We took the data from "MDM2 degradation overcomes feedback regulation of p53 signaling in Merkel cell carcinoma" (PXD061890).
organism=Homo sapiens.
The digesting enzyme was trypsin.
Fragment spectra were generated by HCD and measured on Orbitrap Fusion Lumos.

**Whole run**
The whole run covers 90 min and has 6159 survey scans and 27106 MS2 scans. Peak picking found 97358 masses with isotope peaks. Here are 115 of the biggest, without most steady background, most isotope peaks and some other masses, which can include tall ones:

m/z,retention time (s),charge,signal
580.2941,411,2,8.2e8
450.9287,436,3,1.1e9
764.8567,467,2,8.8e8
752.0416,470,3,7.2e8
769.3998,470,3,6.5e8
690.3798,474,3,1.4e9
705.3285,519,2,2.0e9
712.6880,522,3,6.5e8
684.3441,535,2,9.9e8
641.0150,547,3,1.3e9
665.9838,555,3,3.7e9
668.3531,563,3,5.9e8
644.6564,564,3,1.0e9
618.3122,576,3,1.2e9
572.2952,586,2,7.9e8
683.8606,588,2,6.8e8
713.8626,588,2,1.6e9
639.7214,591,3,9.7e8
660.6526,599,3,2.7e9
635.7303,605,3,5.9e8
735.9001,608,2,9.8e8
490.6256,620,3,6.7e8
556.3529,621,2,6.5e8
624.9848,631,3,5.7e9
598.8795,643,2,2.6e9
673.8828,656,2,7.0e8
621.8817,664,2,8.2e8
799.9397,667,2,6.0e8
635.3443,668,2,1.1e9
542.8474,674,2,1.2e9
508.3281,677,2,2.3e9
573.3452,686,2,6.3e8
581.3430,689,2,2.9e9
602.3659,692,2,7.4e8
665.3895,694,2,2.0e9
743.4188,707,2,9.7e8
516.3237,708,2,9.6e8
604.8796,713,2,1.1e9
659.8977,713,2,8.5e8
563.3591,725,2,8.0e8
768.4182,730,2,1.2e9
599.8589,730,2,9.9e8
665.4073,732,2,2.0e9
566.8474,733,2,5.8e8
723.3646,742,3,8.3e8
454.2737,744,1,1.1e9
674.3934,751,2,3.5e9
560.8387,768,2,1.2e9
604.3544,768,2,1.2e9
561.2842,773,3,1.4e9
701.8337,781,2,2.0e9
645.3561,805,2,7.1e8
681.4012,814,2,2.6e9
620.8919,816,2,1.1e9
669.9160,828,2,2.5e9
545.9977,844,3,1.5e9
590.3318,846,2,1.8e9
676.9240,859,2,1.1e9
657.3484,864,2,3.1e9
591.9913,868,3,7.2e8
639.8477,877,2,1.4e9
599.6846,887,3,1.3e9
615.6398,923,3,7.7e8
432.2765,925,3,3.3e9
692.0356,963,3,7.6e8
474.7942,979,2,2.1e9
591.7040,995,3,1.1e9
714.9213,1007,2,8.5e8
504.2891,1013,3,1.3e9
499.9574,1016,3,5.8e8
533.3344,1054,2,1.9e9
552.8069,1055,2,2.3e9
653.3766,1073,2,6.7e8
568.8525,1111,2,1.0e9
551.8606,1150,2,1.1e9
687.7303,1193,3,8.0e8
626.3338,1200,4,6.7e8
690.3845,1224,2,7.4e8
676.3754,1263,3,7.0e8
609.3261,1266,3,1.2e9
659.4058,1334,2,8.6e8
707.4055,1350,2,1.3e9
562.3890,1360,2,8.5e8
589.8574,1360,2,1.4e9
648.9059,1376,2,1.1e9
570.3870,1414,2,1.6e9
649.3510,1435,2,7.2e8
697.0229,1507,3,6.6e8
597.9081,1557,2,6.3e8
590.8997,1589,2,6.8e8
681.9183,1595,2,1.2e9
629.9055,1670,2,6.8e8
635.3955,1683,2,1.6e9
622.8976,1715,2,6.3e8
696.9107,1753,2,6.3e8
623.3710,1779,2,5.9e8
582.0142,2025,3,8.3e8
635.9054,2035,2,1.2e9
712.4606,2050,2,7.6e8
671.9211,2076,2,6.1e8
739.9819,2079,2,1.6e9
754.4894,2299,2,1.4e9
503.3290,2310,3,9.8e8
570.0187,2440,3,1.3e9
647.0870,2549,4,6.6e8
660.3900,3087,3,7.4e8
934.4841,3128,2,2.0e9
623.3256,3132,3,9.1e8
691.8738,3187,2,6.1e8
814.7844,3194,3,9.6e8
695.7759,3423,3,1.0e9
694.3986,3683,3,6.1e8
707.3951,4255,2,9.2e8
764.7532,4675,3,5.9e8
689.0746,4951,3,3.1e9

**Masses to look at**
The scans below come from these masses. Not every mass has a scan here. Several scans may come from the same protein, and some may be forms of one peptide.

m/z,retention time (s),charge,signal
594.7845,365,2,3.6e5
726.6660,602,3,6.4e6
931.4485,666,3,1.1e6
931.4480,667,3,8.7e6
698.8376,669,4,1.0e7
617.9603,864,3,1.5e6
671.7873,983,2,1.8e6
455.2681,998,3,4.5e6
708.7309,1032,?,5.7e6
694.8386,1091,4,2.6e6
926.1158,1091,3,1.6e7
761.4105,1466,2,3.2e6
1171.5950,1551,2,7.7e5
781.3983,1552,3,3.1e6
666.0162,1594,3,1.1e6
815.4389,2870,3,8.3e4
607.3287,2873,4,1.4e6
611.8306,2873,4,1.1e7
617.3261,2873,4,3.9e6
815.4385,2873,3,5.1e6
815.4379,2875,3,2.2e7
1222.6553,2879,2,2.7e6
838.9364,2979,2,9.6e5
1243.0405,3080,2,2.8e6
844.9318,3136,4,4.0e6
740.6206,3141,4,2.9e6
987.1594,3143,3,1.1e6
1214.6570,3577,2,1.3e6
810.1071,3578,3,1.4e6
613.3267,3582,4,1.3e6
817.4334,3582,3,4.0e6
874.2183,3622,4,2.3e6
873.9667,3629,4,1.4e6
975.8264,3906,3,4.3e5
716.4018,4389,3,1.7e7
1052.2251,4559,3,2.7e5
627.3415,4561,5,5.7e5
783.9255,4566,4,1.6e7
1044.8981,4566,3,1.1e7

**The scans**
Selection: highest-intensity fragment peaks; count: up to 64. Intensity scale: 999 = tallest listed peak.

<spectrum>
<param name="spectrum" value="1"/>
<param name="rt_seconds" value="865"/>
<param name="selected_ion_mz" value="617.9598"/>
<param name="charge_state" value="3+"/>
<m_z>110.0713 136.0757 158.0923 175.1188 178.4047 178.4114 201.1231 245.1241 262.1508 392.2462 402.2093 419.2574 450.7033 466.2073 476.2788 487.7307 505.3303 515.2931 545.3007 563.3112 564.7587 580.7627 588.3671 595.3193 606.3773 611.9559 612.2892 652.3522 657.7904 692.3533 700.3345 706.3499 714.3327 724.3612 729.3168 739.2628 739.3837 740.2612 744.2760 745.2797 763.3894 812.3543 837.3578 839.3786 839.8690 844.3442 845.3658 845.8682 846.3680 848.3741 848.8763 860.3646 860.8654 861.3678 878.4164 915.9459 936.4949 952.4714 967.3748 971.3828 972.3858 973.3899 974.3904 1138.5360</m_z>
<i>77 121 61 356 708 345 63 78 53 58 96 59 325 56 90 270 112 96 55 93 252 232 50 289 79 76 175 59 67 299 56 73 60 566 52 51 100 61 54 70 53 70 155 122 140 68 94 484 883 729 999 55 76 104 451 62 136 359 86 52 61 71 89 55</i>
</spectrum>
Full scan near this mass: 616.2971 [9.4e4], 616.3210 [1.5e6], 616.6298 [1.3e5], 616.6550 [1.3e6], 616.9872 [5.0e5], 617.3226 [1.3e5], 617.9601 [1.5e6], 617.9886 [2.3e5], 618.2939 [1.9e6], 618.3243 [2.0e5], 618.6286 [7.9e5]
Likeliest peptide: (tmtpro)-NGSEADIDEGLYSR and a sodium ion in place of a proton (+21.982 Da), position not fixed by the fragments, highly likely
Peak labels: {"175.1188": "y1", "262.1508": "y2", "595.3193": "y5", "724.3612": "y6", "861.3678": "y7", "487.7307": "y8²⁺", "580.7627": "y10²⁺", "419.2574": "b1", "476.2788": "b2", "563.3112": "b3", "692.3533": "b4", "763.3894": "b5", "878.4164": "b6", "158.0923": "y1-NH3", "245.1241": "y2-NH3", "706.3499": "y6-H2O", "844.3442": "y7-NH3", "545.3007": "b3-H2O", "611.9559": "prec-H2O³⁺", "612.2892": "prec-NH3³⁺", "136.0757": "Imm-Y"}

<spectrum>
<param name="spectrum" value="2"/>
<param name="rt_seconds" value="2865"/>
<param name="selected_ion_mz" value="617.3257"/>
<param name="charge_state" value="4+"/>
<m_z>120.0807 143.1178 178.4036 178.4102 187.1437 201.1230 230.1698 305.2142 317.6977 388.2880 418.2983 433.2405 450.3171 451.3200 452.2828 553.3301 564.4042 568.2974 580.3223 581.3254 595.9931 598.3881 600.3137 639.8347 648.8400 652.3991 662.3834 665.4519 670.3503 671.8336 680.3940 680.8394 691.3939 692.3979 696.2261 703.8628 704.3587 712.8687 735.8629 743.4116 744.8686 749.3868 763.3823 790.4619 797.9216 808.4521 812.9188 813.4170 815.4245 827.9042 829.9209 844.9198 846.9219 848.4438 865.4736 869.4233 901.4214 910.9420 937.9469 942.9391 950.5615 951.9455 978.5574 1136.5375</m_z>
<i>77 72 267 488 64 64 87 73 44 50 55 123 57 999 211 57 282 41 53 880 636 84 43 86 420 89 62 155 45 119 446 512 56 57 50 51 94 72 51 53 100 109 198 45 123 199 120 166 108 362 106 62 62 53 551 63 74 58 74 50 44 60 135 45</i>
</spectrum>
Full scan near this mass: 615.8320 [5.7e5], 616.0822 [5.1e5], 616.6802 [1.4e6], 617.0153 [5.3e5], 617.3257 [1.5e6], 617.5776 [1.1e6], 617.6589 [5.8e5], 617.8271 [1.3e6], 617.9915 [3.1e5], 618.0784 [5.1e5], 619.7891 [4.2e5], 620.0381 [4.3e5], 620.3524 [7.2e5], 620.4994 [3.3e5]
Likeliest peptide: (tmtpro)-FEVQGLQPNGEEM(ox)TLK(tmtpro) plus a sodium ion in place of a proton (+21.982 Da), site not determined, highly likely
Peak labels: {"451.3200": "y1", "564.4042": "y2", "665.4519": "y3", "680.8394": "y9²⁺", "744.8686": "y10²⁺", "829.9209": "y12²⁺", "452.2828": "b1", "581.3254": "b2", "680.3940": "b3", "808.4521": "b4", "865.4736": "b5", "978.5574": "b6", "648.8400": "y9-CH4SO²⁺", "671.8336": "y9-H2O²⁺", "712.8687": "y10-CH4SO²⁺", "735.8629": "y10-H2O²⁺", "797.9216": "y12-CH4SO²⁺", "662.3834": "b3-H2O", "848.4438": "b5-NH3", "553.3301": "a2", "652.3991": "a3", "950.5615": "a6", "696.2261": "PNGE(na)EM(ox) internal", "120.0807": "Imm-F", "305.2142": "tag ion"}

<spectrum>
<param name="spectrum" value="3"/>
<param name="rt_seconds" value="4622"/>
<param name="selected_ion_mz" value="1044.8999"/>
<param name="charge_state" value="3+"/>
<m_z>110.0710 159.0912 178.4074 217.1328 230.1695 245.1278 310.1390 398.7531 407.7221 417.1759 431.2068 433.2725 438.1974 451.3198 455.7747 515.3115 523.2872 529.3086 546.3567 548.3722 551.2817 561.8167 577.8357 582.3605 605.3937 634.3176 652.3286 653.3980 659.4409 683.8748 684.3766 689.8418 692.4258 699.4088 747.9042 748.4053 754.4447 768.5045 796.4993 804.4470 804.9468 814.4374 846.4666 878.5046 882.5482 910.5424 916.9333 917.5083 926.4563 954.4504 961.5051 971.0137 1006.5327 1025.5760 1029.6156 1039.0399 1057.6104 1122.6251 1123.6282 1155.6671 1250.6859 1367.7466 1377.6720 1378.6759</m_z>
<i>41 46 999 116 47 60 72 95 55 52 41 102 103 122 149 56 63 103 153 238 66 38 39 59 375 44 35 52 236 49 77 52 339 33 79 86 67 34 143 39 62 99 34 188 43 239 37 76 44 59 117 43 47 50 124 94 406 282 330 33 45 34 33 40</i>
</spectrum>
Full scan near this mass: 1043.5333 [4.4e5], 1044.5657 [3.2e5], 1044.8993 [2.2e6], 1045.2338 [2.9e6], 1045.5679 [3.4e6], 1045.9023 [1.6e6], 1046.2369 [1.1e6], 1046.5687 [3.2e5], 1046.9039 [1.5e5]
Likeliest peptide: (tmtpro)-QLLHNFPPDQLTSSGAPFWSGPK(tmtpro), almost certain
Peak labels: {"451.3198": "y1", "548.3722": "y2", "605.3937": "y3", "692.4258": "y4", "878.5046": "y5", "1025.5760": "y6", "1122.6251": "y7", "561.8167": "y7²⁺", "1250.6859": "y9", "433.2725": "b1", "546.3567": "b2", "659.4409": "b3", "796.4993": "b4", "398.7531": "b4²⁺", "910.5424": "b5", "455.7747": "b5²⁺", "1057.6104": "b6", "529.3086": "b6²⁺", "577.8357": "b7²⁺", "683.8748": "b9²⁺", "747.9042": "b10²⁺", "804.4470": "b11²⁺", "961.5051": "b15-H2O²⁺", "768.5045": "a4", "882.5482": "a5", "1029.6156": "a6", "217.1328": "FP-CO internal", "245.1278": "FP internal", "310.1390": "PPD internal", "431.2068": "PFW internal", "438.1974": "PPDQ internal", "551.2817": "PPDQL internal", "652.3286": "PPDQLT internal", "110.0710": "Imm-H", "159.0912": "Imm-W", "684.3766": "b9²⁺ isotope", "748.4053": "b10²⁺ isotope", "804.9468": "b11²⁺ isotope", "1123.6282": "y7 isotope"}
Another precursor seems to contribute: (tmtpro)-GSIHDFPGFDPNQDAEALYTAMK(tmtpro) [z=3] - y2 582.3605, y3 653.3980, b4 699.4088, y4 754.4447, b5 814.4374, y5 917.5083, b10 1377.6720

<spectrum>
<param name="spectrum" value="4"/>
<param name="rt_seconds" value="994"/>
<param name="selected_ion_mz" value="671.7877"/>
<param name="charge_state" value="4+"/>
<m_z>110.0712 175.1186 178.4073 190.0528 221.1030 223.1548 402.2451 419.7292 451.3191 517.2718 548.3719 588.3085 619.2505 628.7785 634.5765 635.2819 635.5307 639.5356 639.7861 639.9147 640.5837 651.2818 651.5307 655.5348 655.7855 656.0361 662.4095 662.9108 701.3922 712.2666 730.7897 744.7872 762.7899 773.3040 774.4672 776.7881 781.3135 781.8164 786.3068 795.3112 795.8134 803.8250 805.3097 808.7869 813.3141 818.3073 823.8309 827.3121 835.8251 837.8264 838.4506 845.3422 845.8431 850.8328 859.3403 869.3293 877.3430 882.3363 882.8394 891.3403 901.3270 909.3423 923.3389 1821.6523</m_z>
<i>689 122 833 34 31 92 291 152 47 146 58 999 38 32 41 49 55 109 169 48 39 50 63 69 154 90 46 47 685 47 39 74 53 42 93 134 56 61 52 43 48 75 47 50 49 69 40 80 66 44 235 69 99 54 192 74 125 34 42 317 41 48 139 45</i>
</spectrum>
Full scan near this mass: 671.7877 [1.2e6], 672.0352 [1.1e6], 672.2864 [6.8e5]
Likeliest peptide: unknown

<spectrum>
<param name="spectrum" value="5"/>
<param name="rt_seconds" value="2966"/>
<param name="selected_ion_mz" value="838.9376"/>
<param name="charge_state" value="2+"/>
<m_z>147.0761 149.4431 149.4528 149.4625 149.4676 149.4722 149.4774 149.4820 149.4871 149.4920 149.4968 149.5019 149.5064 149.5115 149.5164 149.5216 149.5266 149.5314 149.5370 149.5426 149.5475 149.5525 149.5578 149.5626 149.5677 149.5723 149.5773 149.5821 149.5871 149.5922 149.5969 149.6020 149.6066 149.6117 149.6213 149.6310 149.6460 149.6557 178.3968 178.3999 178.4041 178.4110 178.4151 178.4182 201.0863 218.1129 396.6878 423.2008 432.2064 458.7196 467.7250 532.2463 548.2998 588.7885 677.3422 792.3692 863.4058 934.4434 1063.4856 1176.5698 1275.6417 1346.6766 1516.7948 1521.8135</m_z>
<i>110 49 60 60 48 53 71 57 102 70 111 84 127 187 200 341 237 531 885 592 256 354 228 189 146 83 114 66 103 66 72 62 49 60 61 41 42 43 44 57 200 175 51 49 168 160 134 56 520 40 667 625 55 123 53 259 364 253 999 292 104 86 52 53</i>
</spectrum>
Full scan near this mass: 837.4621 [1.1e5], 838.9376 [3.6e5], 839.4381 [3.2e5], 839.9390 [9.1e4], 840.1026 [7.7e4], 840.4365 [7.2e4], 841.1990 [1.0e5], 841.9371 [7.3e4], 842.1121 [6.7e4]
Likeliest peptide: (tmtpro)-NEEDAAELVALAQ, almost certain
Peak labels: {"147.0761": "y1", "218.1129": "y2", "548.2998": "b2", "677.3422": "b3", "792.3692": "b4", "863.4058": "b5", "934.4434": "b6", "1063.4856": "b7", "1176.5698": "b8", "1275.6417": "b9", "1346.6766": "b10", "201.0863": "y2-NH3"}

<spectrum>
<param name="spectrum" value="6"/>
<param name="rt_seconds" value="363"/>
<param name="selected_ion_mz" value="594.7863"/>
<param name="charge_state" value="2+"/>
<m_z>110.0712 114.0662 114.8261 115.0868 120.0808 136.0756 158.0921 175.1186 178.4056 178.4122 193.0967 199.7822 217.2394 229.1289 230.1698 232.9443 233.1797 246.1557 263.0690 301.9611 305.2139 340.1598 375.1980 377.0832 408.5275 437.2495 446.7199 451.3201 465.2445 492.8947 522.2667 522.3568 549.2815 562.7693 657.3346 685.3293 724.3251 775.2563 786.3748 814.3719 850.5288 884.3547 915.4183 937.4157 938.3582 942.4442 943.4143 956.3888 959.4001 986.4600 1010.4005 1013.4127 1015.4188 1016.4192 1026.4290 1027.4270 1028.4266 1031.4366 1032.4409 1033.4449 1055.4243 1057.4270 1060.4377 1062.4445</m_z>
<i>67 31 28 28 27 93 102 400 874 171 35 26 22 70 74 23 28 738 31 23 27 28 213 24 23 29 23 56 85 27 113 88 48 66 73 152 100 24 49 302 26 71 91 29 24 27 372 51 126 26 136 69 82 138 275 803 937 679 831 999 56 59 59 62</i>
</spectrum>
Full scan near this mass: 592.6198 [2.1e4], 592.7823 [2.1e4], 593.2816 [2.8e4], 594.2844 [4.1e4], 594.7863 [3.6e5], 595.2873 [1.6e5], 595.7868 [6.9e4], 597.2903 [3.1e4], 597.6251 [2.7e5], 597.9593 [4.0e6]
Likeliest peptide: (tmtpro)-C(cam)GYEEAR, almost certain
Peak labels: {"175.1186": "y1", "246.1557": "y2", "375.1980": "y3", "724.3251": "y6", "465.2445": "b1", "522.2667": "b2", "685.3293": "b3", "814.3719": "b4", "943.4143": "b5", "158.0921": "y1-NH3", "229.1289": "y2-NH3", "437.2495": "a1", "657.3346": "a3", "786.3748": "a4", "915.4183": "a5", "136.0756": "Imm-Y", "305.2139": "tag ion"}

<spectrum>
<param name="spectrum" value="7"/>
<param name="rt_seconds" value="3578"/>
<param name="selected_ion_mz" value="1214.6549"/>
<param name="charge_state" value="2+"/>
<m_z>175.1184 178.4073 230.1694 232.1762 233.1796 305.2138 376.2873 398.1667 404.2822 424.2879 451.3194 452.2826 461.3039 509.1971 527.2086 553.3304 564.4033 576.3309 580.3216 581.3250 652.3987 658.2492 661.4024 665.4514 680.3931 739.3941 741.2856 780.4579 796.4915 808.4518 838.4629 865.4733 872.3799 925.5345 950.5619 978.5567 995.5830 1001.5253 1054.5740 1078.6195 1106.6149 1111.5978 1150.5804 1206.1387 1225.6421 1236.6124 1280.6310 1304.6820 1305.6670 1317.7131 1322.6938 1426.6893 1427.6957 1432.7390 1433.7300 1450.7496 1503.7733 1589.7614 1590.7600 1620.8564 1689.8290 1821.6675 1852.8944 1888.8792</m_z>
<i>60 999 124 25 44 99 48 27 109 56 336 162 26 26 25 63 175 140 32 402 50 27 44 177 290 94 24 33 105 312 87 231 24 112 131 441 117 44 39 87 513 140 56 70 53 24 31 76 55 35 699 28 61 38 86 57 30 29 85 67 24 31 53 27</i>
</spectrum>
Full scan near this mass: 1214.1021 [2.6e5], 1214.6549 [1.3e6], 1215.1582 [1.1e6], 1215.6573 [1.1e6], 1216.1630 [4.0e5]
Compared with scan 2, this peptide measures about 37.98 Da lighter. Recurring here: scan 2's b2, b3, b4, b5, b6, y1, y2 and y3.
Likeliest peptide: (tmtpro)-FEVQGLQPNGEEMTLK(tmtpro), almost certain
Peak labels: {"451.3194": "y1", "564.4033": "y2", "665.4514": "y3", "796.4915": "y4", "925.5345": "y5", "1054.5740": "y6", "1111.5978": "y7", "1225.6421": "y8", "1322.6938": "y9", "1450.7496": "y10", "1620.8564": "y12", "452.2826": "b1", "581.3250": "b2", "680.3931": "b3", "808.4518": "b4", "865.4733": "b5", "978.5567": "b6", "1106.6149": "b7", "1317.7131": "b9", "1503.7733": "b11", "1304.6820": "y9-H2O", "1305.6670": "y9-NH3", "1432.7390": "y10-H2O", "1433.7300": "y10-NH3", "424.2879": "a1", "553.3304": "a2", "652.3987": "a3", "780.4579": "a4", "950.5619": "a6", "1078.6195": "a7", "1206.1387": "prec-NH3²⁺", "398.1667": "PNGE internal", "527.2086": "PNGEE internal", "658.2492": "PNGEEM internal", "305.2138": "tag ion"}
Another precursor seems to contribute: (tmtpro)-VGDYVYFENSSSNPYLIR [z=2] - y1 175.1184, b2 461.3039, b3 576.3309, y5 661.4024, b4 739.3941, b5 838.4629, b6 1001.5253, y10 1150.5804, y12 1426.6893, y13 1589.7614

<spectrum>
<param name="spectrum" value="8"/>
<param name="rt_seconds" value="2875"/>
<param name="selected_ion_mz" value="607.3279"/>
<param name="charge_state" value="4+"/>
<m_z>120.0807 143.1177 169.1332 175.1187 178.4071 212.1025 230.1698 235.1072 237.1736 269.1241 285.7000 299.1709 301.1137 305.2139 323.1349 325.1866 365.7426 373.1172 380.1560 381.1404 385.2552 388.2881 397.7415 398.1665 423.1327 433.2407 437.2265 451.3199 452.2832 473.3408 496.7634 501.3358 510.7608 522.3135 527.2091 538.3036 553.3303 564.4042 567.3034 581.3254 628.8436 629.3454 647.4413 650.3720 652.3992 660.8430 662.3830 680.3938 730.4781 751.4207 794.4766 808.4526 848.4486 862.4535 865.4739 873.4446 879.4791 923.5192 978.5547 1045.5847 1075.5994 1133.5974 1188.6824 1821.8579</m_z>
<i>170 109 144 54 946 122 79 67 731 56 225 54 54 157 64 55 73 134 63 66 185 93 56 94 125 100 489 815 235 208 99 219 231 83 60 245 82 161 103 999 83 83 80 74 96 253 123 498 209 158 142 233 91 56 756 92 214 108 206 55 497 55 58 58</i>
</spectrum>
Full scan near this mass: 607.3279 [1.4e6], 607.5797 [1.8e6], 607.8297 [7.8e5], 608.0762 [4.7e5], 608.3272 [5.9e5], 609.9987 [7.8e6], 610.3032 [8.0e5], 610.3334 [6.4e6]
Relative to scan 7, this peptide measures about 2.01 Da lighter. Shared peaks include that scan's b1, b2, b3, b4, b5, b6, y1 and y2. Moved by the same mass: that scan's y4 to 794.4766, y5 to 923.5192.
Likeliest peptide: (tmtpro)-FEVQGLQPNGEEM(ox)T(-h2o)LK(tmtpro), highly likely
Peak labels: {"451.3199": "y1", "564.4042": "y2", "647.4413": "y3", "794.4766": "y4", "397.7415": "y4²⁺", "923.5192": "y5", "660.8430": "y9²⁺", "452.2832": "b1", "581.3254": "b2", "680.3938": "b3", "808.4526": "b4", "865.4739": "b5", "978.5547": "b6", "730.4781": "y4-CH4SO", "365.7426": "y4-CH4SO²⁺", "1045.5847": "y7-CH4SO", "628.8436": "y9-CH4SO²⁺", "662.3830": "b3-H2O", "848.4486": "b5-NH3", "553.3303": "a2", "652.3992": "a3", "212.1025": "PN internal", "269.1241": "PNG internal", "299.1709": "QGL internal", "301.1137": "NGE internal", "398.1665": "PNGE internal", "527.2091": "PNGEE internal", "120.0807": "Imm-F", "305.2139": "tag ion", "629.3454": "y9-CH4SO²⁺ isotope"}

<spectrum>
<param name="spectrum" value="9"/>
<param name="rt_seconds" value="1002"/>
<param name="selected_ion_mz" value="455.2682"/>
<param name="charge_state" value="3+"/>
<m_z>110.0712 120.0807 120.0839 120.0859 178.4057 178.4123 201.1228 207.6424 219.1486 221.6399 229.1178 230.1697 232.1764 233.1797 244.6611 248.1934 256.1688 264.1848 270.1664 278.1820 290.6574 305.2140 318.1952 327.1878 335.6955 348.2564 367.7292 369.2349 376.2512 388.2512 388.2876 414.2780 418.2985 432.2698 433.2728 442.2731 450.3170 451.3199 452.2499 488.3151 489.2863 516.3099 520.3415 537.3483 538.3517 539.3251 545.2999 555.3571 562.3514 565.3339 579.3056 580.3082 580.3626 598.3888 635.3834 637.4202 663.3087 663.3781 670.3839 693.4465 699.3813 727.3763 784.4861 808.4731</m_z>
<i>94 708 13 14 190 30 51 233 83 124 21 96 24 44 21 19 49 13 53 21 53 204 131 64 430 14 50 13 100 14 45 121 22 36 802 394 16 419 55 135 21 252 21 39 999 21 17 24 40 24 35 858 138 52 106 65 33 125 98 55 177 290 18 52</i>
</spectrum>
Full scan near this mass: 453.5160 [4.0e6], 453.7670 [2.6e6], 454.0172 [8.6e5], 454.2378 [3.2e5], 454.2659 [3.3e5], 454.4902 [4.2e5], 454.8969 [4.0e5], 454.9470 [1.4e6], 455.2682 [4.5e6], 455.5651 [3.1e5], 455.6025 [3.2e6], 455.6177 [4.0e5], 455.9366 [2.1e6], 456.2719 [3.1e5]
Likeliest peptide: (tmtpro)-AGM(ox)FVSK(tmtpro), almost certain
Peak labels: {"451.3199": "y1", "538.3517": "y2", "637.4202": "y3", "784.4861": "y4", "376.2512": "b1", "433.2728": "b2", "580.3082": "b3", "727.3763": "b4", "520.3415": "y2-H2O", "516.3099": "b3-CH4SO", "663.3781": "b4-CH4SO", "348.2564": "a1", "699.3813": "a4", "120.0807": "Imm-F", "305.2140": "tag ion"}

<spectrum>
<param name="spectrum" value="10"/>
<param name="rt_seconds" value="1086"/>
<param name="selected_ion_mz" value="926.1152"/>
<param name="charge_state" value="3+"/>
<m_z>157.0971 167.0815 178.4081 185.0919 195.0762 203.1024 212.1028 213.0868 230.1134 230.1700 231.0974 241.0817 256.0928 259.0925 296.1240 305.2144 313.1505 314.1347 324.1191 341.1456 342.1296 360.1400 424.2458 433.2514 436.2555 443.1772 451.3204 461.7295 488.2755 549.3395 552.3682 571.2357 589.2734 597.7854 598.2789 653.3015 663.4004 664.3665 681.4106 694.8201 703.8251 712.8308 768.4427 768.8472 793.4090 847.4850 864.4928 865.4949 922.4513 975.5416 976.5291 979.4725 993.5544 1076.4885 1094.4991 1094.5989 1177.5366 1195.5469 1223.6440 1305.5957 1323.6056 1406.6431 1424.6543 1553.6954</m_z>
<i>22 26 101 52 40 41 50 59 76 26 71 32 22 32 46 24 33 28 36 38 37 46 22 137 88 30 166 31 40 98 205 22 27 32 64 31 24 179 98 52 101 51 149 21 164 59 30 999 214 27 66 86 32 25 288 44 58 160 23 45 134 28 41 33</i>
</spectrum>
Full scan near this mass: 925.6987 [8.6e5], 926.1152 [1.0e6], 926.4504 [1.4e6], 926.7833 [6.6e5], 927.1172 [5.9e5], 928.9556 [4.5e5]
Likeliest peptide: (tmtpro)-MLDEEGDTQTEETQPSETK(tmtpro), almost certain
Peak labels: {"451.3204": "y1", "552.3682": "y2", "681.4106": "y3", "768.4427": "y4", "865.4949": "y5", "433.2514": "y5²⁺", "993.5544": "y6", "1094.5989": "y7", "1223.6440": "y8", "436.2555": "b1", "549.3395": "b2", "664.3665": "b3", "793.4090": "b4", "922.4513": "b5", "979.4725": "b6", "1094.4991": "b7", "1195.5469": "b8", "1323.6056": "b9", "1424.6543": "b10", "1553.6954": "b11", "663.4004": "y3-H2O", "847.4850": "y5-H2O", "424.2458": "y5-H2O²⁺", "975.5416": "y6-H2O", "976.5291": "y6-NH3", "488.2755": "y6-H2O²⁺", "1076.4885": "b7-H2O", "1177.5366": "b8-H2O", "1305.5957": "b9-H2O", "1406.6431": "b10-H2O", "157.0971": "PS-CO internal", "167.0815": "PS-H2O internal", "185.0919": "PS internal", "203.1024": "TE-CO internal", "212.1028": "TQ-H2O internal", "213.0868": "TE-H2O internal", "230.1134": "TQ internal", "231.0974": "TE internal", "241.0817": "EE-H2O internal", "259.0925": "EE internal", "296.1240": "PSE-H2O internal", "313.1505": "QPS internal", "314.1347": "PSE internal", "342.1296": "TEE-H2O internal", "360.1400": "TEE internal", "305.2144": "tag ion"}

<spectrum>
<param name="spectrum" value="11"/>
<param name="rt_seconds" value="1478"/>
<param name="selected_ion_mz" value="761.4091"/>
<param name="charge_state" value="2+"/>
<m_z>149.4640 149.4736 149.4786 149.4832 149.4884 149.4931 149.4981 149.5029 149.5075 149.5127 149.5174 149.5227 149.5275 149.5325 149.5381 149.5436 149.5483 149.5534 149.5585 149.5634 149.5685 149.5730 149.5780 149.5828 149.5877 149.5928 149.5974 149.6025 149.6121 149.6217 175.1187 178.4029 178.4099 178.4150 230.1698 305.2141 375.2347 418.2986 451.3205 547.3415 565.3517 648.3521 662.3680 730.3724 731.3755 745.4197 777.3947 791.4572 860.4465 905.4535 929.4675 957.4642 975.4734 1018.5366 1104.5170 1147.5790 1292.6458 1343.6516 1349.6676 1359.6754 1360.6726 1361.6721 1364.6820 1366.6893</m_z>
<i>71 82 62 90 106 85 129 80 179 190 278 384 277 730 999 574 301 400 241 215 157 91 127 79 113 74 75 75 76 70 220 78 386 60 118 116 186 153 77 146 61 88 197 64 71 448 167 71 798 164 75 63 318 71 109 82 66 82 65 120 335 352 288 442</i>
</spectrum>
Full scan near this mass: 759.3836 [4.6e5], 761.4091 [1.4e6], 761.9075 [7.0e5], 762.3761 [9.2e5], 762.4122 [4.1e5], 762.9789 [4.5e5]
Likeliest peptide: (tmtpro)-LEN(deam)DQIESLR, almost certain
Peak labels: {"175.1187": "y1", "375.2347": "y3", "745.4197": "y6", "860.4465": "y7", "975.4734": "y8", "1104.5170": "y9", "418.2986": "b1", "547.3415": "b2", "662.3680": "b3", "777.3947": "b4", "905.4535": "b5", "1018.5366": "b6", "1147.5790": "b7", "957.4642": "y8-H2O", "305.2141": "tag ion"}

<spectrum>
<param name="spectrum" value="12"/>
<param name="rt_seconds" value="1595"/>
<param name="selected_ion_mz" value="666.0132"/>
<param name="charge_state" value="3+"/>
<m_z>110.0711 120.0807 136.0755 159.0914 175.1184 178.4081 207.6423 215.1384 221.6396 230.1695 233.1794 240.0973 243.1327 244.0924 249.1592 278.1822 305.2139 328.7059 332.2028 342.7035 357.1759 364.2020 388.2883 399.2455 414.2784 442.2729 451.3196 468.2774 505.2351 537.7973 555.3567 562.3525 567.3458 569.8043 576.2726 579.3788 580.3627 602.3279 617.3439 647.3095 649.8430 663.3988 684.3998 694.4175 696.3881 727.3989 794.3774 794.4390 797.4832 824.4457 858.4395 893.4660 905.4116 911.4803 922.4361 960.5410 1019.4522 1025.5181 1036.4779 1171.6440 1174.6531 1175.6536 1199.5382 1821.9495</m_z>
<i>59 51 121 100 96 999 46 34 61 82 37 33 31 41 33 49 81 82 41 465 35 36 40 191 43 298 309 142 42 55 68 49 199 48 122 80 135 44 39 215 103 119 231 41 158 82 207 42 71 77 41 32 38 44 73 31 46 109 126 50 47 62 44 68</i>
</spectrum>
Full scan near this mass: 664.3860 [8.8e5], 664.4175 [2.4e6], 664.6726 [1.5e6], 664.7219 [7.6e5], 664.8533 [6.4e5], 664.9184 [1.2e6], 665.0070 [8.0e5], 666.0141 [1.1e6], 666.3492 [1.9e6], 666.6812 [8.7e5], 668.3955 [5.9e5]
Likeliest peptide: (tmtpro)-HLELYNQFAANSER, almost certain
Peak labels: {"175.1184": "y1", "505.2351": "y4", "576.2726": "y5", "647.3095": "y6", "794.3774": "y7", "922.4361": "y8", "1036.4779": "y9", "1199.5382": "y10", "442.2729": "b1", "221.6396": "b1²⁺", "555.3567": "b2", "278.1822": "b2²⁺", "684.3998": "b3", "342.7035": "b3²⁺", "797.4832": "b4", "399.2455": "b4²⁺", "960.5410": "b5", "537.7973": "b6²⁺", "905.4116": "y8-NH3", "1019.4522": "y9-NH3", "414.2784": "a1", "215.1384": "LE-CO internal", "243.1327": "LE internal", "110.0711": "Imm-H", "120.0807": "Imm-F", "136.0755": "Imm-Y", "305.2139": "tag ion"}

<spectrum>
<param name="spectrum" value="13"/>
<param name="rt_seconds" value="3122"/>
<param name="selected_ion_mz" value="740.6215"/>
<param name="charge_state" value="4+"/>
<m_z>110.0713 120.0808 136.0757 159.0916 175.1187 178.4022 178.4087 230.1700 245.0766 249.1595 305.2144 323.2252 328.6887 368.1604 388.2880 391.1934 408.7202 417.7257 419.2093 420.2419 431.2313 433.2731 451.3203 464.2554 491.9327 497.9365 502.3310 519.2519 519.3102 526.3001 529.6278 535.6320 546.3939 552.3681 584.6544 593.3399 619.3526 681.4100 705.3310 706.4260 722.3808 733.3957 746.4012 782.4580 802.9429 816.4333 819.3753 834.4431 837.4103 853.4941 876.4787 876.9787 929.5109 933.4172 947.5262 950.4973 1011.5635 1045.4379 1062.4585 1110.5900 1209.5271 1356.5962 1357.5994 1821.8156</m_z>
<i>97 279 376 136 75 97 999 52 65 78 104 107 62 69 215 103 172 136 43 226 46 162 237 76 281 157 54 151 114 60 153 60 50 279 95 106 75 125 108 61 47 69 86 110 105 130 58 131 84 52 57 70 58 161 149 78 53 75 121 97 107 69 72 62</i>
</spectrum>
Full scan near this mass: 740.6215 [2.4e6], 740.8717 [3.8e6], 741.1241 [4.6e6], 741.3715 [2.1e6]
Likeliest peptide: (tmtpro)-QWNTLYLC(cam)GTDEYGTATETK(tmtpro), almost certain
Peak labels: {"451.3203": "y1", "552.3681": "y2", "681.4100": "y3", "782.4580": "y4", "853.4941": "y5", "1011.5635": "y7", "433.2731": "b1", "619.3526": "b2", "733.3957": "b3", "834.4431": "b4", "947.5262": "b5", "1110.5900": "b6", "816.4333": "b4-H2O", "929.5109": "b5-H2O", "136.0757": "Imm-Y", "159.0916": "Imm-W", "305.2144": "tag ion"}

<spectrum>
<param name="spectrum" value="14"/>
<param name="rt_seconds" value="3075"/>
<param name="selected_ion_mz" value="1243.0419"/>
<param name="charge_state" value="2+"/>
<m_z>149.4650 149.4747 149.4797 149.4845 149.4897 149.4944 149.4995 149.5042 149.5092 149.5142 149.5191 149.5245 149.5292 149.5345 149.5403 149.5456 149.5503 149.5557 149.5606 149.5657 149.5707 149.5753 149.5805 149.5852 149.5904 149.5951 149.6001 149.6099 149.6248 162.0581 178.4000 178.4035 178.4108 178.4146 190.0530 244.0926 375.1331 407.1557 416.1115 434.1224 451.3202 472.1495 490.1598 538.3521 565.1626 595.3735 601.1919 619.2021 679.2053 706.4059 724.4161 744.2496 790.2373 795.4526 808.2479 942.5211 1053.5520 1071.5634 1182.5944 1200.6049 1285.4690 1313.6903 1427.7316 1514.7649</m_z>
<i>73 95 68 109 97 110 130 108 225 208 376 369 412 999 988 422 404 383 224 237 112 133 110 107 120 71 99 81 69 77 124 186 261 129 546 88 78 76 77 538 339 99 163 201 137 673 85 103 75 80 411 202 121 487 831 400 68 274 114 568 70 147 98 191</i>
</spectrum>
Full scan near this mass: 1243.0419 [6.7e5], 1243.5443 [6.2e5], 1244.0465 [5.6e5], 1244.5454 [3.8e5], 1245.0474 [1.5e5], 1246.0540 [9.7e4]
Likeliest peptide: (ac)-M(ox)EDMNEYSNIEEFAEGSK(tmtpro), almost certain
Peak labels: {"451.3202": "y1", "538.3521": "y2", "595.3735": "y3", "724.4161": "y4", "795.4526": "y5", "942.5211": "y6", "1071.5634": "y7", "1200.6049": "y8", "1313.6903": "y9", "1427.7316": "y10", "1514.7649": "y11", "190.0530": "b1", "434.1224": "b3", "565.1626": "b4", "679.2053": "b5", "808.2479": "b6", "1285.4690": "b10", "706.4059": "y4-H2O", "1053.5520": "y7-H2O", "1182.5944": "y8-H2O", "416.1115": "b3-H2O", "744.2496": "b6-CH4SO", "790.2373": "b6-H2O", "162.0581": "a1", "244.0926": "NE internal", "375.1331": "MNE internal", "407.1557": "NEY internal", "490.1598": "EDMN internal"}

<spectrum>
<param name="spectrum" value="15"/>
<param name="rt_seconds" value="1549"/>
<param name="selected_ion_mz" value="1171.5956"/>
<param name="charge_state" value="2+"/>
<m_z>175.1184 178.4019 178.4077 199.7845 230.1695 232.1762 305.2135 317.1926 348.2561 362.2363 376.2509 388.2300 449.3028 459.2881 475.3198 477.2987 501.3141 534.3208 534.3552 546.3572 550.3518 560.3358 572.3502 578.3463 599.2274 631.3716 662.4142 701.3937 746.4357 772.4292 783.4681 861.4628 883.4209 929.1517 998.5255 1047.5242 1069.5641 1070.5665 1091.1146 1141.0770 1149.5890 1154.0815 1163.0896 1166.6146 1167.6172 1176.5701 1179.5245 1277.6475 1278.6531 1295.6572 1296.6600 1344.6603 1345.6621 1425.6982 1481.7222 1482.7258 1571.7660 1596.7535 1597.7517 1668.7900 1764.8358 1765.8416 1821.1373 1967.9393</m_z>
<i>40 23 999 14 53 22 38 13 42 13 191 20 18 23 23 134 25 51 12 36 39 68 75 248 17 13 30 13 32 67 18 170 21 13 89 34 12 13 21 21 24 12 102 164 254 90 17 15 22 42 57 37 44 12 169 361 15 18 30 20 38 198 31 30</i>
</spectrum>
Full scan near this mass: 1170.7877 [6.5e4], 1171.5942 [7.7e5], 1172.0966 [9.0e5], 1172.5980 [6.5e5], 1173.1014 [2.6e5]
Likeliest peptide: (tmtpro)-ATTPADGEEPAPEAEALAAAR, almost certain
Peak labels: {"175.1184": "y1", "317.1926": "y3", "388.2300": "y4", "501.3141": "y5", "572.3502": "y6", "701.3937": "y7", "772.4292": "y8", "998.5255": "y10", "1069.5641": "y11", "1166.6146": "y12", "1295.6572": "y13", "1481.7222": "y15", "1596.7535": "y16", "1764.8358": "y18", "376.2509": "b1", "477.2987": "b2", "578.3463": "b3", "746.4357": "b5", "861.4628": "b6", "1047.5242": "b8", "1176.5701": "b9", "1344.6603": "b11", "1149.5890": "y12-NH3", "1277.6475": "y13-H2O", "459.2881": "b2-H2O", "560.3358": "b3-H2O", "348.2561": "a1", "449.3028": "a2", "550.3518": "a3", "1163.0896": "prec-NH3²⁺", "599.2274": "PADGEE internal", "305.2135": "tag ion", "1070.5665": "y11 isotope", "1278.6531": "y13-H2O isotope", "1296.6600": "y13 isotope", "1345.6621": "b11 isotope", "1597.7517": "y16 isotope"}

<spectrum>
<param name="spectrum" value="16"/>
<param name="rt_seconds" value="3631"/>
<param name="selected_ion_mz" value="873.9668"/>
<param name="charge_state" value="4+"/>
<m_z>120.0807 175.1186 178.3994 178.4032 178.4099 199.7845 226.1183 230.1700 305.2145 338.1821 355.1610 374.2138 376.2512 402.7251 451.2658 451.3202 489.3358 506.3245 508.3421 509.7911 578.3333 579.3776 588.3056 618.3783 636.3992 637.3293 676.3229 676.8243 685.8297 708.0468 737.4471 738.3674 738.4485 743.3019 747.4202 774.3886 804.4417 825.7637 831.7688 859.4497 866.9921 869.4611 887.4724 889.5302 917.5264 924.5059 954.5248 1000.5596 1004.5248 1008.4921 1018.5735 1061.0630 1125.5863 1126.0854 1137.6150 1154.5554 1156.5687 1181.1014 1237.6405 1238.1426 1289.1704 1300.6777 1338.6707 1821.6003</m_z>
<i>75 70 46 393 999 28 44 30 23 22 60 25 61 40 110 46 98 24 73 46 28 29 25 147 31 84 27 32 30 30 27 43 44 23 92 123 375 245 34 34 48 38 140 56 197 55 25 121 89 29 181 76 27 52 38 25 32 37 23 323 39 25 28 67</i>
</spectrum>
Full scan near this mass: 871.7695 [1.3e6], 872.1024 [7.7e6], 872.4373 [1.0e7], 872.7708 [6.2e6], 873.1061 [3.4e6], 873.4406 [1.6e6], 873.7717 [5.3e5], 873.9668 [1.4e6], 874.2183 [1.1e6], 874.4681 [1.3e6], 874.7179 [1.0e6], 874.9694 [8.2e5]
Likeliest peptide: (tmtpro)-ALEEGLTPQEIC(cam)DK(tmtpro)YHIIHADIYR, almost certain
Peak labels: {"175.1186": "y1", "338.1821": "y2", "451.2658": "y3", "637.3293": "y5", "774.3886": "y6", "887.4724": "y7", "1000.5596": "y8", "1137.6150": "y9", "1300.6777": "y10", "866.9921": "y11²⁺", "578.3333": "y11³⁺", "924.5059": "y12²⁺", "1004.5248": "y13²⁺", "1061.0630": "y14²⁺", "1125.5863": "y15²⁺", "1238.1426": "y17²⁺", "825.7637": "y17³⁺", "859.4497": "y18³⁺", "376.2512": "b1", "489.3358": "b2", "618.3783": "b3", "747.4202": "b4", "804.4417": "b5", "917.5264": "b6", "1018.5735": "b7", "831.7688": "b16³⁺", "869.4611": "b17³⁺", "1181.1014": "y16-NH3²⁺", "889.5302": "a6", "226.1183": "PQ internal", "355.1610": "PQE internal", "743.3019": "PQEIC(cam)D internal", "305.2145": "tag ion", "1126.0854": "y15²⁺ isotope"}

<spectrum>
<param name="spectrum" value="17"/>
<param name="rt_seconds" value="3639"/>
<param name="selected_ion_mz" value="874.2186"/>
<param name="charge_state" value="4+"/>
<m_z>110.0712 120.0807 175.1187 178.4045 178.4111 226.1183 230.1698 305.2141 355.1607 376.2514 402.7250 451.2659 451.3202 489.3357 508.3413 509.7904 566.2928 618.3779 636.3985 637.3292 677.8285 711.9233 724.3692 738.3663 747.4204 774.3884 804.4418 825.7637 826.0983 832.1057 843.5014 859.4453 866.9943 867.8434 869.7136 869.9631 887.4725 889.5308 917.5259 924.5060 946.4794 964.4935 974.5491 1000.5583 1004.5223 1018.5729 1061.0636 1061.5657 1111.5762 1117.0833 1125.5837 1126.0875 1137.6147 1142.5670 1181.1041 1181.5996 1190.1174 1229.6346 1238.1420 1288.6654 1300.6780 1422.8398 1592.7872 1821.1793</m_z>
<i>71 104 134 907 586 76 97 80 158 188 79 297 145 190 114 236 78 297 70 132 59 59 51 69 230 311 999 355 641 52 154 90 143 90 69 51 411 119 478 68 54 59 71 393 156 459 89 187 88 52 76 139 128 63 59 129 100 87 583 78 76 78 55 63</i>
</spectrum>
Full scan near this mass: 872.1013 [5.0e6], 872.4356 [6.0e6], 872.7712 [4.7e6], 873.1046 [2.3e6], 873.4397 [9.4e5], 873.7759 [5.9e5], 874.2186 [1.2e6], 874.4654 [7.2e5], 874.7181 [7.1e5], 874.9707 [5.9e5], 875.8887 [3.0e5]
Likeliest peptide: (tmtpro)-ALEEGLTPQEIC(cam)DK(tmtpro)YHIIHADIYR isolated at M+1, almost certain
Peak labels: {"175.1187": "y1", "451.2659": "y3", "566.2928": "y4", "637.3292": "y5", "774.3884": "y6", "887.4725": "y7", "1000.5583": "y8", "1137.6147": "y9", "1300.6780": "y10", "866.9943": "y11²⁺", "924.5060": "y12²⁺", "1004.5223": "y13²⁺", "1061.0636": "y14²⁺", "1125.5837": "y15²⁺", "1238.1420": "y17²⁺", "825.7637": "y17³⁺", "1288.6654": "y18²⁺", "859.4453": "y18³⁺", "376.2514": "b1", "489.3357": "b2", "618.3779": "b3", "747.4204": "b4", "804.4418": "b5", "917.5259": "b6", "1018.5729": "b7", "1181.1041": "y16-NH3²⁺", "1229.6346": "y17-NH3²⁺", "889.5308": "a6", "869.7136": "prec-NH3⁴⁺", "226.1183": "PQ internal", "355.1607": "PQE internal", "110.0712": "Imm-H", "305.2141": "tag ion", "826.0983": "y17³⁺ isotope", "869.9631": "prec-NH3⁴⁺ isotope", "1061.5657": "y14²⁺ isotope", "1126.0875": "y15²⁺ isotope", "1181.5996": "y16-NH3²⁺ isotope"}

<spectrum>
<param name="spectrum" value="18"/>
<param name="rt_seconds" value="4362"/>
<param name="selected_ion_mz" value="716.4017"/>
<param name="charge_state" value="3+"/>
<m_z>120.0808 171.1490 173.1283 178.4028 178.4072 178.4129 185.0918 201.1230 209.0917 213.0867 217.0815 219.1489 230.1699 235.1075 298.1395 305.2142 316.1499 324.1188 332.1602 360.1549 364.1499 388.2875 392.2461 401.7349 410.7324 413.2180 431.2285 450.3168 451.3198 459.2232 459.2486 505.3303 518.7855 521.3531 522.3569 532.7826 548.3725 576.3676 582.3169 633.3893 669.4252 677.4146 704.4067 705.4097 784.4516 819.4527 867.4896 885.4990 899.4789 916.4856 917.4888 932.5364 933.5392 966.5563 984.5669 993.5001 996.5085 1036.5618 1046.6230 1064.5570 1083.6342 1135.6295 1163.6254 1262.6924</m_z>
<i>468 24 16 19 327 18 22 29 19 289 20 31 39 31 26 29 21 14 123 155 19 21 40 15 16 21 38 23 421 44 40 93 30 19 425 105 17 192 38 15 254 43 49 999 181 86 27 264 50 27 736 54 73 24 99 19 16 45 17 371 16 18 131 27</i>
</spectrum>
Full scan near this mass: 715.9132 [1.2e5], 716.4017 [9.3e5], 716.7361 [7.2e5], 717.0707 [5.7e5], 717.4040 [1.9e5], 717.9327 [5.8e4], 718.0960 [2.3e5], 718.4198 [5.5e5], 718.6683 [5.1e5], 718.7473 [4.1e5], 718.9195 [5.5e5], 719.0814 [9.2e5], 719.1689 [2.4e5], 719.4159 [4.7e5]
Likeliest peptide: (tmtpro)-SLAEPDFVVTDFAK(tmtpro), almost certain
Peak labels: {"451.3198": "y1", "522.3569": "y2", "669.4252": "y3", "784.4516": "y4", "885.4990": "y5", "984.5669": "y6", "1083.6342": "y7", "392.2461": "b1", "505.3303": "b2", "576.3676": "b3", "705.4097": "b4", "917.4888": "b6", "1064.5570": "b7", "1163.6254": "b8", "1262.6924": "b9", "867.4896": "y5-H2O", "966.5563": "y6-H2O", "899.4789": "b6-H2O", "548.3725": "a3", "677.4146": "a4", "1036.5618": "a7", "1135.6295": "a8", "173.1283": "VT-CO internal", "185.0918": "PD-CO internal", "201.1230": "VT internal", "213.0867": "PD internal", "217.0815": "TD internal", "298.1395": "AEP internal", "316.1499": "VTD internal", "360.1549": "PDF internal", "364.1499": "TDF internal", "459.2232": "PDFV internal", "120.0808": "Imm-F", "305.2142": "tag ion"}

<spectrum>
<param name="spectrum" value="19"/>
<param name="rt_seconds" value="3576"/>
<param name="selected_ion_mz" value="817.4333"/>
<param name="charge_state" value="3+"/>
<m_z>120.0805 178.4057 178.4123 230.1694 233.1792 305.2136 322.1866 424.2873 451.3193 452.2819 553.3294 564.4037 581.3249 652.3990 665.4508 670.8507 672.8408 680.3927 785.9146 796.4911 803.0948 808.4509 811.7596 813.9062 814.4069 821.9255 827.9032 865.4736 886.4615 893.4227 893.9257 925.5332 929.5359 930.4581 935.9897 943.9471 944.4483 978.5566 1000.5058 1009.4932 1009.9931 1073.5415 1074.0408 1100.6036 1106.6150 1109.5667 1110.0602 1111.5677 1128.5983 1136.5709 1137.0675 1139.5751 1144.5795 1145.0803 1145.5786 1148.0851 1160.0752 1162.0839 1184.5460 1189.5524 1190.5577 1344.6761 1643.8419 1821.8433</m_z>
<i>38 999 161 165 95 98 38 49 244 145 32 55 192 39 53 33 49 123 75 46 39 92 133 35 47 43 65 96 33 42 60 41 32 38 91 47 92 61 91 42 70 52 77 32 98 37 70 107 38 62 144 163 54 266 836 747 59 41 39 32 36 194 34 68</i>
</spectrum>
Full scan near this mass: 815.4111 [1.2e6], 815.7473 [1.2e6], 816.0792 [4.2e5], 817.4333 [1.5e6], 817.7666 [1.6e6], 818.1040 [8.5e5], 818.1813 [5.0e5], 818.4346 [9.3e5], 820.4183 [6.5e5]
Against scan 2, the neutral mass is about 16.00 Da lighter. The peaks in common include that scan's b2, b3, b4, b5, b6, y1, y2 and y3. Shifted by that mass, divided by the ion's charge: scan 2's y9²⁺ to 672.8408, y12²⁺ to 821.9255.
Likeliest peptide: (tmtpro)-FEVQGLQPNGEEMTLK(tmtpro) and a sodium ion in place of a proton (+21.982 Da), position not fixed by the fragments, highly likely
Peak labels: {"451.3193": "y1", "564.4037": "y2", "665.4508": "y3", "796.4911": "y4", "925.5332": "y5", "1344.6761": "y9", "672.8408": "y9²⁺", "821.9255": "y12²⁺", "452.2819": "b1", "581.3249": "b2", "680.3927": "b3", "808.4509": "b4", "865.4736": "b5", "978.5566": "b6", "1106.6150": "b7", "424.2873": "a1", "553.3294": "a2", "652.3990": "a3", "811.7596": "prec-NH3³⁺", "120.0805": "Imm-F", "305.2136": "tag ion"}

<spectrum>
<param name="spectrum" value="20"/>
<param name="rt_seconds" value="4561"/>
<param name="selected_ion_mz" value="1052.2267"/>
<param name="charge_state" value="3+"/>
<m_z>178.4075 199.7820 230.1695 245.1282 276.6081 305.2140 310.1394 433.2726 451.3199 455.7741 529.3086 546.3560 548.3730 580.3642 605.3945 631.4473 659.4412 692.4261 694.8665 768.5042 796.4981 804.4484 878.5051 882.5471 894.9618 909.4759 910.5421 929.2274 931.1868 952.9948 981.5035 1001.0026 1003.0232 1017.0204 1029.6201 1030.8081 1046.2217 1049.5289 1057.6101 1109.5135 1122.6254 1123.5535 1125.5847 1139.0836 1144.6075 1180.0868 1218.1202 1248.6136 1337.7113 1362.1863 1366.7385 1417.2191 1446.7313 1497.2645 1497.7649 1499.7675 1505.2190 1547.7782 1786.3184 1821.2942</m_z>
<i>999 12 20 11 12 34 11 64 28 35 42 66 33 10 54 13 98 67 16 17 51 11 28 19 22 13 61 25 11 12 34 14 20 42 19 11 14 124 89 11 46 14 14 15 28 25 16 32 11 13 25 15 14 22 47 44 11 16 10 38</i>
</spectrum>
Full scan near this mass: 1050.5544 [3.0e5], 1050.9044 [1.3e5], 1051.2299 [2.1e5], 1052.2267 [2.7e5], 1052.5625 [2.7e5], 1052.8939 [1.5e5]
Likeliest peptide: unidentified

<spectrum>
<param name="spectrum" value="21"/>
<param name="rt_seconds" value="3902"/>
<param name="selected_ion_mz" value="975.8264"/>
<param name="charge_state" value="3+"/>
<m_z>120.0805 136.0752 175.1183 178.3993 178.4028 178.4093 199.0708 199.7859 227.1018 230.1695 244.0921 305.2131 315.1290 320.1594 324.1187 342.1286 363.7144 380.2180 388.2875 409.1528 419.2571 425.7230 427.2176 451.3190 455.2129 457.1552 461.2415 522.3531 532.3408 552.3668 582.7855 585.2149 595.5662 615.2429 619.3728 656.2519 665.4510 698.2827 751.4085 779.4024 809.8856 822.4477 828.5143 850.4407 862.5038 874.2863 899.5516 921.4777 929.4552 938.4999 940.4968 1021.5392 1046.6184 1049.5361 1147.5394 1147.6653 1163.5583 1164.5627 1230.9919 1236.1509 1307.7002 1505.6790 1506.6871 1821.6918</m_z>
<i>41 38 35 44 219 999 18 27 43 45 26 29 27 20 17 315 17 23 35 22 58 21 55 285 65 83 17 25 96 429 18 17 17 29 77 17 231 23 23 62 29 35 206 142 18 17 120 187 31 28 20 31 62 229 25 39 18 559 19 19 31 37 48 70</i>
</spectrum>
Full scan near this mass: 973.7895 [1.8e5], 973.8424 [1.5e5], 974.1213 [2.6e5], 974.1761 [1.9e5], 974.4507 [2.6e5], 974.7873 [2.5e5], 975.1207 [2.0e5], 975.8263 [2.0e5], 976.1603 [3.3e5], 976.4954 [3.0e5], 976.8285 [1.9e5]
Likeliest peptide: (tmtpro)-NISC(cam)AAQDPEDLC(cam)TFAYITK(tmtpro), almost certain
Peak labels: {"451.3190": "y1", "552.3668": "y2", "665.4510": "y3", "828.5143": "y4", "899.5516": "y5", "1046.6184": "y6", "1147.6653": "y7", "1307.7002": "y8", "419.2571": "b1", "532.3408": "b2", "619.3728": "b3", "779.4024": "b4", "850.4407": "b5", "921.4777": "b6", "1049.5361": "b7", "1164.5627": "b8", "1505.6790": "b11", "1147.5394": "b8-NH3", "751.4085": "a4", "822.4477": "a5", "1021.5392": "a7", "227.1018": "PE internal", "244.0921": "QD internal", "315.1290": "AQD internal", "320.1594": "TFA internal", "324.1187": "DPE-H2O internal", "342.1286": "DPE internal", "409.1528": "C(cam)TF internal", "455.2129": "PEDL internal", "457.1552": "DPED internal", "615.2429": "PEDLC(cam) internal", "120.0805": "Imm-F", "136.0752": "Imm-Y", "305.2131": "tag ion", "1506.6871": "b11 isotope"}

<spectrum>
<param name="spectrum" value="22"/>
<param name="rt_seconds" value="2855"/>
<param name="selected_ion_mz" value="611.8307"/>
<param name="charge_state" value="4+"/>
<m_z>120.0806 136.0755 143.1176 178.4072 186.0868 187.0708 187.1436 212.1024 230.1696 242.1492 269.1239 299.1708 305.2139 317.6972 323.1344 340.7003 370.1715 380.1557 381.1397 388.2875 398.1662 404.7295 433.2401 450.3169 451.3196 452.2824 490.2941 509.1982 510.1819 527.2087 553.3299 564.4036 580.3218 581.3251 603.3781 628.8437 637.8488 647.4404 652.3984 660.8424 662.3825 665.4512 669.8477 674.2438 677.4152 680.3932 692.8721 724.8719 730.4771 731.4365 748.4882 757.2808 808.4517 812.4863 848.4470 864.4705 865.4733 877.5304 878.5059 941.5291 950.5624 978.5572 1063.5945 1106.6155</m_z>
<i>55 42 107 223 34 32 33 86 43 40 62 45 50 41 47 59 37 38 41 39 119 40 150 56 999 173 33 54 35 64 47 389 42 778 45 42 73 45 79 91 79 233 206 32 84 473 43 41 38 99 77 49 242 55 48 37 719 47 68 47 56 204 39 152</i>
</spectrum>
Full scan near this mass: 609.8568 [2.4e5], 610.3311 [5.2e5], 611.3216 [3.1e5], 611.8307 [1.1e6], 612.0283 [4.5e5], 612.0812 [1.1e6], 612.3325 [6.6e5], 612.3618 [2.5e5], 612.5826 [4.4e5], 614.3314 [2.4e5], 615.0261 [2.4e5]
Against scan 7, this peptide measures about 16.00 Da heavier. Shared peaks include that scan's b3, b4, b5, b6, b7, y1, y2 and y3. Moved by the same mass: that scan's y4 to 812.4863, y5 to 941.5291.
Likeliest peptide: (tmtpro)-FEVQGLQPNGEEM(ox)TLK(tmtpro), almost certain
Peak labels: {"451.3196": "y1", "564.4036": "y2", "665.4512": "y3", "812.4863": "y4", "941.5291": "y5", "669.8477": "y9²⁺", "452.2824": "b1", "581.3251": "b2", "680.3932": "b3", "808.4517": "b4", "865.4733": "b5", "978.5572": "b6", "1106.6155": "b7", "647.4404": "y3-H2O", "748.4882": "y4-CH4SO", "877.5304": "y5-CH4SO", "1063.5945": "y7-CH4SO", "637.8488": "y9-CH4SO²⁺", "660.8424": "y9-H2O²⁺", "724.8719": "y10-H2O²⁺", "662.3825": "b3-H2O", "848.4470": "b5-NH3", "553.3299": "a2", "652.3984": "a3", "950.5624": "a6", "186.0868": "QG internal", "187.0708": "GE internal", "212.1024": "PN internal", "242.1492": "LQ internal", "269.1239": "PNG internal", "299.1708": "QGL internal", "398.1662": "PNGE internal", "527.2087": "PNGEE internal", "674.2438": "PNGEEM(ox) internal", "120.0806": "Imm-F", "305.2139": "tag ion"}

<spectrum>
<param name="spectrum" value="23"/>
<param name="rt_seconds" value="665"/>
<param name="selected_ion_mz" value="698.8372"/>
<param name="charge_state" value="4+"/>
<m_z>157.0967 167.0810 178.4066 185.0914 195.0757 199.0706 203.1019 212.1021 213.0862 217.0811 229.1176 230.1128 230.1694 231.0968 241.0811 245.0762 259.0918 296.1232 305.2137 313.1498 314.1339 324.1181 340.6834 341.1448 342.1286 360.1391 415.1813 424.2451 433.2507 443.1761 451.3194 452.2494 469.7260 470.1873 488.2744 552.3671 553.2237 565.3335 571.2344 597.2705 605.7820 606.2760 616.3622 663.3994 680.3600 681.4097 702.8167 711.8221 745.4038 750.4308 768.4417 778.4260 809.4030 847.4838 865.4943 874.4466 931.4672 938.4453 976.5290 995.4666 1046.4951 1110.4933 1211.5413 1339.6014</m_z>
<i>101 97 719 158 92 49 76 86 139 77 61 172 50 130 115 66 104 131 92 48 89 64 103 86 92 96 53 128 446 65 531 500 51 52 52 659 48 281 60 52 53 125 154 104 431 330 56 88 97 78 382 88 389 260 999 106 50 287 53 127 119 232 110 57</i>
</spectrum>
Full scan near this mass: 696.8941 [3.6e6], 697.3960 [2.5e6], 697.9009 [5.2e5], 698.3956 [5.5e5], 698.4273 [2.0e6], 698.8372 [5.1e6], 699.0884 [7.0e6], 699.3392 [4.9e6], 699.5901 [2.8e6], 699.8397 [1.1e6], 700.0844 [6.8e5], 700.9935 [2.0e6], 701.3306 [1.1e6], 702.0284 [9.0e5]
Relative to scan 10, this peptide measures about 16.00 Da heavier. Recurring here: scan 10's y1, y2, y3, y4, y5 and y5²⁺. Moved by the same mass: scan 10's b1 to 452.2494, b2 to 565.3335, b3 to 680.3600, b4 to 809.4030, b5 to 938.4453.
Likeliest peptide: (tmtpro)-M(ox)LDEEGDTQTEETQPSETK(tmtpro), almost certain
Peak labels: {"451.3194": "y1", "552.3671": "y2", "681.4097": "y3", "768.4417": "y4", "865.4943": "y5", "433.2507": "y5²⁺", "452.2494": "b1", "565.3335": "b2", "680.3600": "b3", "809.4030": "b4", "938.4453": "b5", "995.4666": "b6", "1110.4933": "b7", "1211.5413": "b8", "1339.6014": "b9", "663.3994": "y3-H2O", "750.4308": "y4-H2O", "847.4838": "y5-H2O", "424.2451": "y5-H2O²⁺", "976.5290": "y6-NH3", "488.2744": "y6-H2O²⁺", "616.3622": "b3-CH4SO", "745.4038": "b4-CH4SO", "874.4466": "b5-CH4SO", "931.4672": "b6-CH4SO", "1046.4951": "b7-CH4SO", "157.0967": "PS-CO internal", "167.0810": "PS-H2O internal", "185.0914": "PS internal", "199.0706": "DT-H2O internal", "203.1019": "TE-CO internal", "212.1021": "TQ-H2O internal", "213.0862": "TE-H2O internal", "217.0811": "DT internal", "229.1176": "LD internal", "230.1128": "TQ internal", "231.0968": "TE internal", "241.0811": "EE-H2O internal", "245.0762": "DE internal", "259.0918": "EE internal", "296.1232": "PSE-H2O internal", "313.1498": "QPS internal", "314.1339": "PSE internal", "342.1286": "TEE-H2O internal", "360.1391": "TEE internal", "415.1813": "PSET internal", "305.2137": "tag ion"}

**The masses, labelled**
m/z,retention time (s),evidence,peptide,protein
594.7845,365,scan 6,(tmtpro)-C(cam)GYEEAR,MARS1
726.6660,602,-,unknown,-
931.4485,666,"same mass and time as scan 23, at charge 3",(tmtpro)-M(ox)LDEEGDTQTEETQPSETK(tmtpro),EIF2S2
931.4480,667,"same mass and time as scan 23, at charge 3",(tmtpro)-M(ox)LDEEGDTQTEETQPSETK(tmtpro),EIF2S2
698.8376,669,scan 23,(tmtpro)-M(ox)LDEEGDTQTEETQPSETK(tmtpro),EIF2S2
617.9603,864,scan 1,"(tmtpro)-NGSEADIDEGLYSR plus a sodium ion in place of a proton (+21.982 Da), site not determined",UBA1
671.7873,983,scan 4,unknown,-
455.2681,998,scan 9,(tmtpro)-AGM(ox)FVSK(tmtpro),MARS1
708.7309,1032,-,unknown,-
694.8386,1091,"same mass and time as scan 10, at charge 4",(tmtpro)-MLDEEGDTQTEETQPSETK(tmtpro),EIF2S2
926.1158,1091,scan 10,(tmtpro)-MLDEEGDTQTEETQPSETK(tmtpro),EIF2S2
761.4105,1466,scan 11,(tmtpro)-LEN(deam)DQIESLR,MARS1
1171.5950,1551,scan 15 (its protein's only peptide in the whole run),(tmtpro)-ATTPADGEEPAPEAEALAAAR,TP53RK (rests on one peptide)
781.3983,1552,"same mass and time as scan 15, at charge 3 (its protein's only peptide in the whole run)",(tmtpro)-ATTPADGEEPAPEAEALAAAR,TP53RK (rests on one peptide)
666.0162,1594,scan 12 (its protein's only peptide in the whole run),(tmtpro)-HLELYNQFAANSER,ARHGEF39 (rests on one peptide)
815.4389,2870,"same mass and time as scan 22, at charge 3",(tmtpro)-FEVQGLQPNGEEM(ox)TLK(tmtpro),UBA1
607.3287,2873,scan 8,(tmtpro)-FEVQGLQPNGEEM(ox)T(-h2o)LK(tmtpro),UBA1
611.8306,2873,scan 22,(tmtpro)-FEVQGLQPNGEEM(ox)TLK(tmtpro),UBA1
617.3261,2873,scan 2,(tmtpro)-FEVQGLQPNGEEM(ox)TLK(tmtpro) + a sodium ion in place of a proton (+21.982 Da) (site open),UBA1
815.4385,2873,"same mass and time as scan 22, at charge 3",(tmtpro)-FEVQGLQPNGEEM(ox)TLK(tmtpro),UBA1
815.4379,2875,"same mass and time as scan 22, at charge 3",(tmtpro)-FEVQGLQPNGEEM(ox)TLK(tmtpro),UBA1
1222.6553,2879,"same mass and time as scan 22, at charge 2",(tmtpro)-FEVQGLQPNGEEM(ox)TLK(tmtpro),UBA1
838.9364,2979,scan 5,(tmtpro)-NEEDAAELVALAQ,UBA1
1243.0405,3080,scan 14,(ac)-M(ox)EDMNEYSNIEEFAEGSK(tmtpro),HNRNPDL
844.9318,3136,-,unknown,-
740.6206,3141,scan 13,(tmtpro)-QWNTLYLC(cam)GTDEYGTATETK(tmtpro),MARS1
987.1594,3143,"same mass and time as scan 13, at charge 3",(tmtpro)-QWNTLYLC(cam)GTDEYGTATETK(tmtpro),MARS1
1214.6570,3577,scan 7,(tmtpro)-FEVQGLQPNGEEMTLK(tmtpro),UBA1
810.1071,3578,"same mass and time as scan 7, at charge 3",(tmtpro)-FEVQGLQPNGEEMTLK(tmtpro),UBA1
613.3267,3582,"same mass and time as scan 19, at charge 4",(tmtpro)-FEVQGLQPNGEEMTLK(tmtpro) with a sodium ion in place of a proton (+21.982 Da); the site is not settled,UBA1
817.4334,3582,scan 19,(tmtpro)-FEVQGLQPNGEEMTLK(tmtpro) with a sodium ion in place of a proton (+21.982 Da); the site is not settled,UBA1
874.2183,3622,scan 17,(tmtpro)-ALEEGLTPQEIC(cam)DK(tmtpro)YHIIHADIYR isolated at M+1,MARS1
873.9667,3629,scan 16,(tmtpro)-ALEEGLTPQEIC(cam)DK(tmtpro)YHIIHADIYR,MARS1
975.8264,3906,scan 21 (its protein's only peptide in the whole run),(tmtpro)-NISC(cam)AAQDPEDLC(cam)TFAYITK(tmtpro),ANKS1A (rests on one peptide)
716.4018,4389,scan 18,(tmtpro)-SLAEPDFVVTDFAK(tmtpro),UBA1
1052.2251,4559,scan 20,unknown,-
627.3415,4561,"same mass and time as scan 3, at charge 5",(tmtpro)-QLLHNFPPDQLTSSGAPFWSGPK(tmtpro),UBA1
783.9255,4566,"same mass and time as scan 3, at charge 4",(tmtpro)-QLLHNFPPDQLTSSGAPFWSGPK(tmtpro),UBA1
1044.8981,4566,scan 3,(tmtpro)-QLLHNFPPDQLTSSGAPFWSGPK(tmtpro),UBA1

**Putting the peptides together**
- Scans 1, 2, 3, 5, 7, 8, 18, 19 and 22: 5 peptides of Ubiquitin-like modifier-activating enzyme 1 (UBA1, P22314). These scans cover residues 44-57, 309-322, 351-363, 724-746 and 958-973 of its 1058 residues.
- Scans 6, 9, 11, 13, 16 and 17: 5 peptides of Methionine--tRNA ligase, cytoplasmic (MARS1, P56192). These scans cover residues 302-345, 408-414, 657-663 and 805-814 of its 900 residues.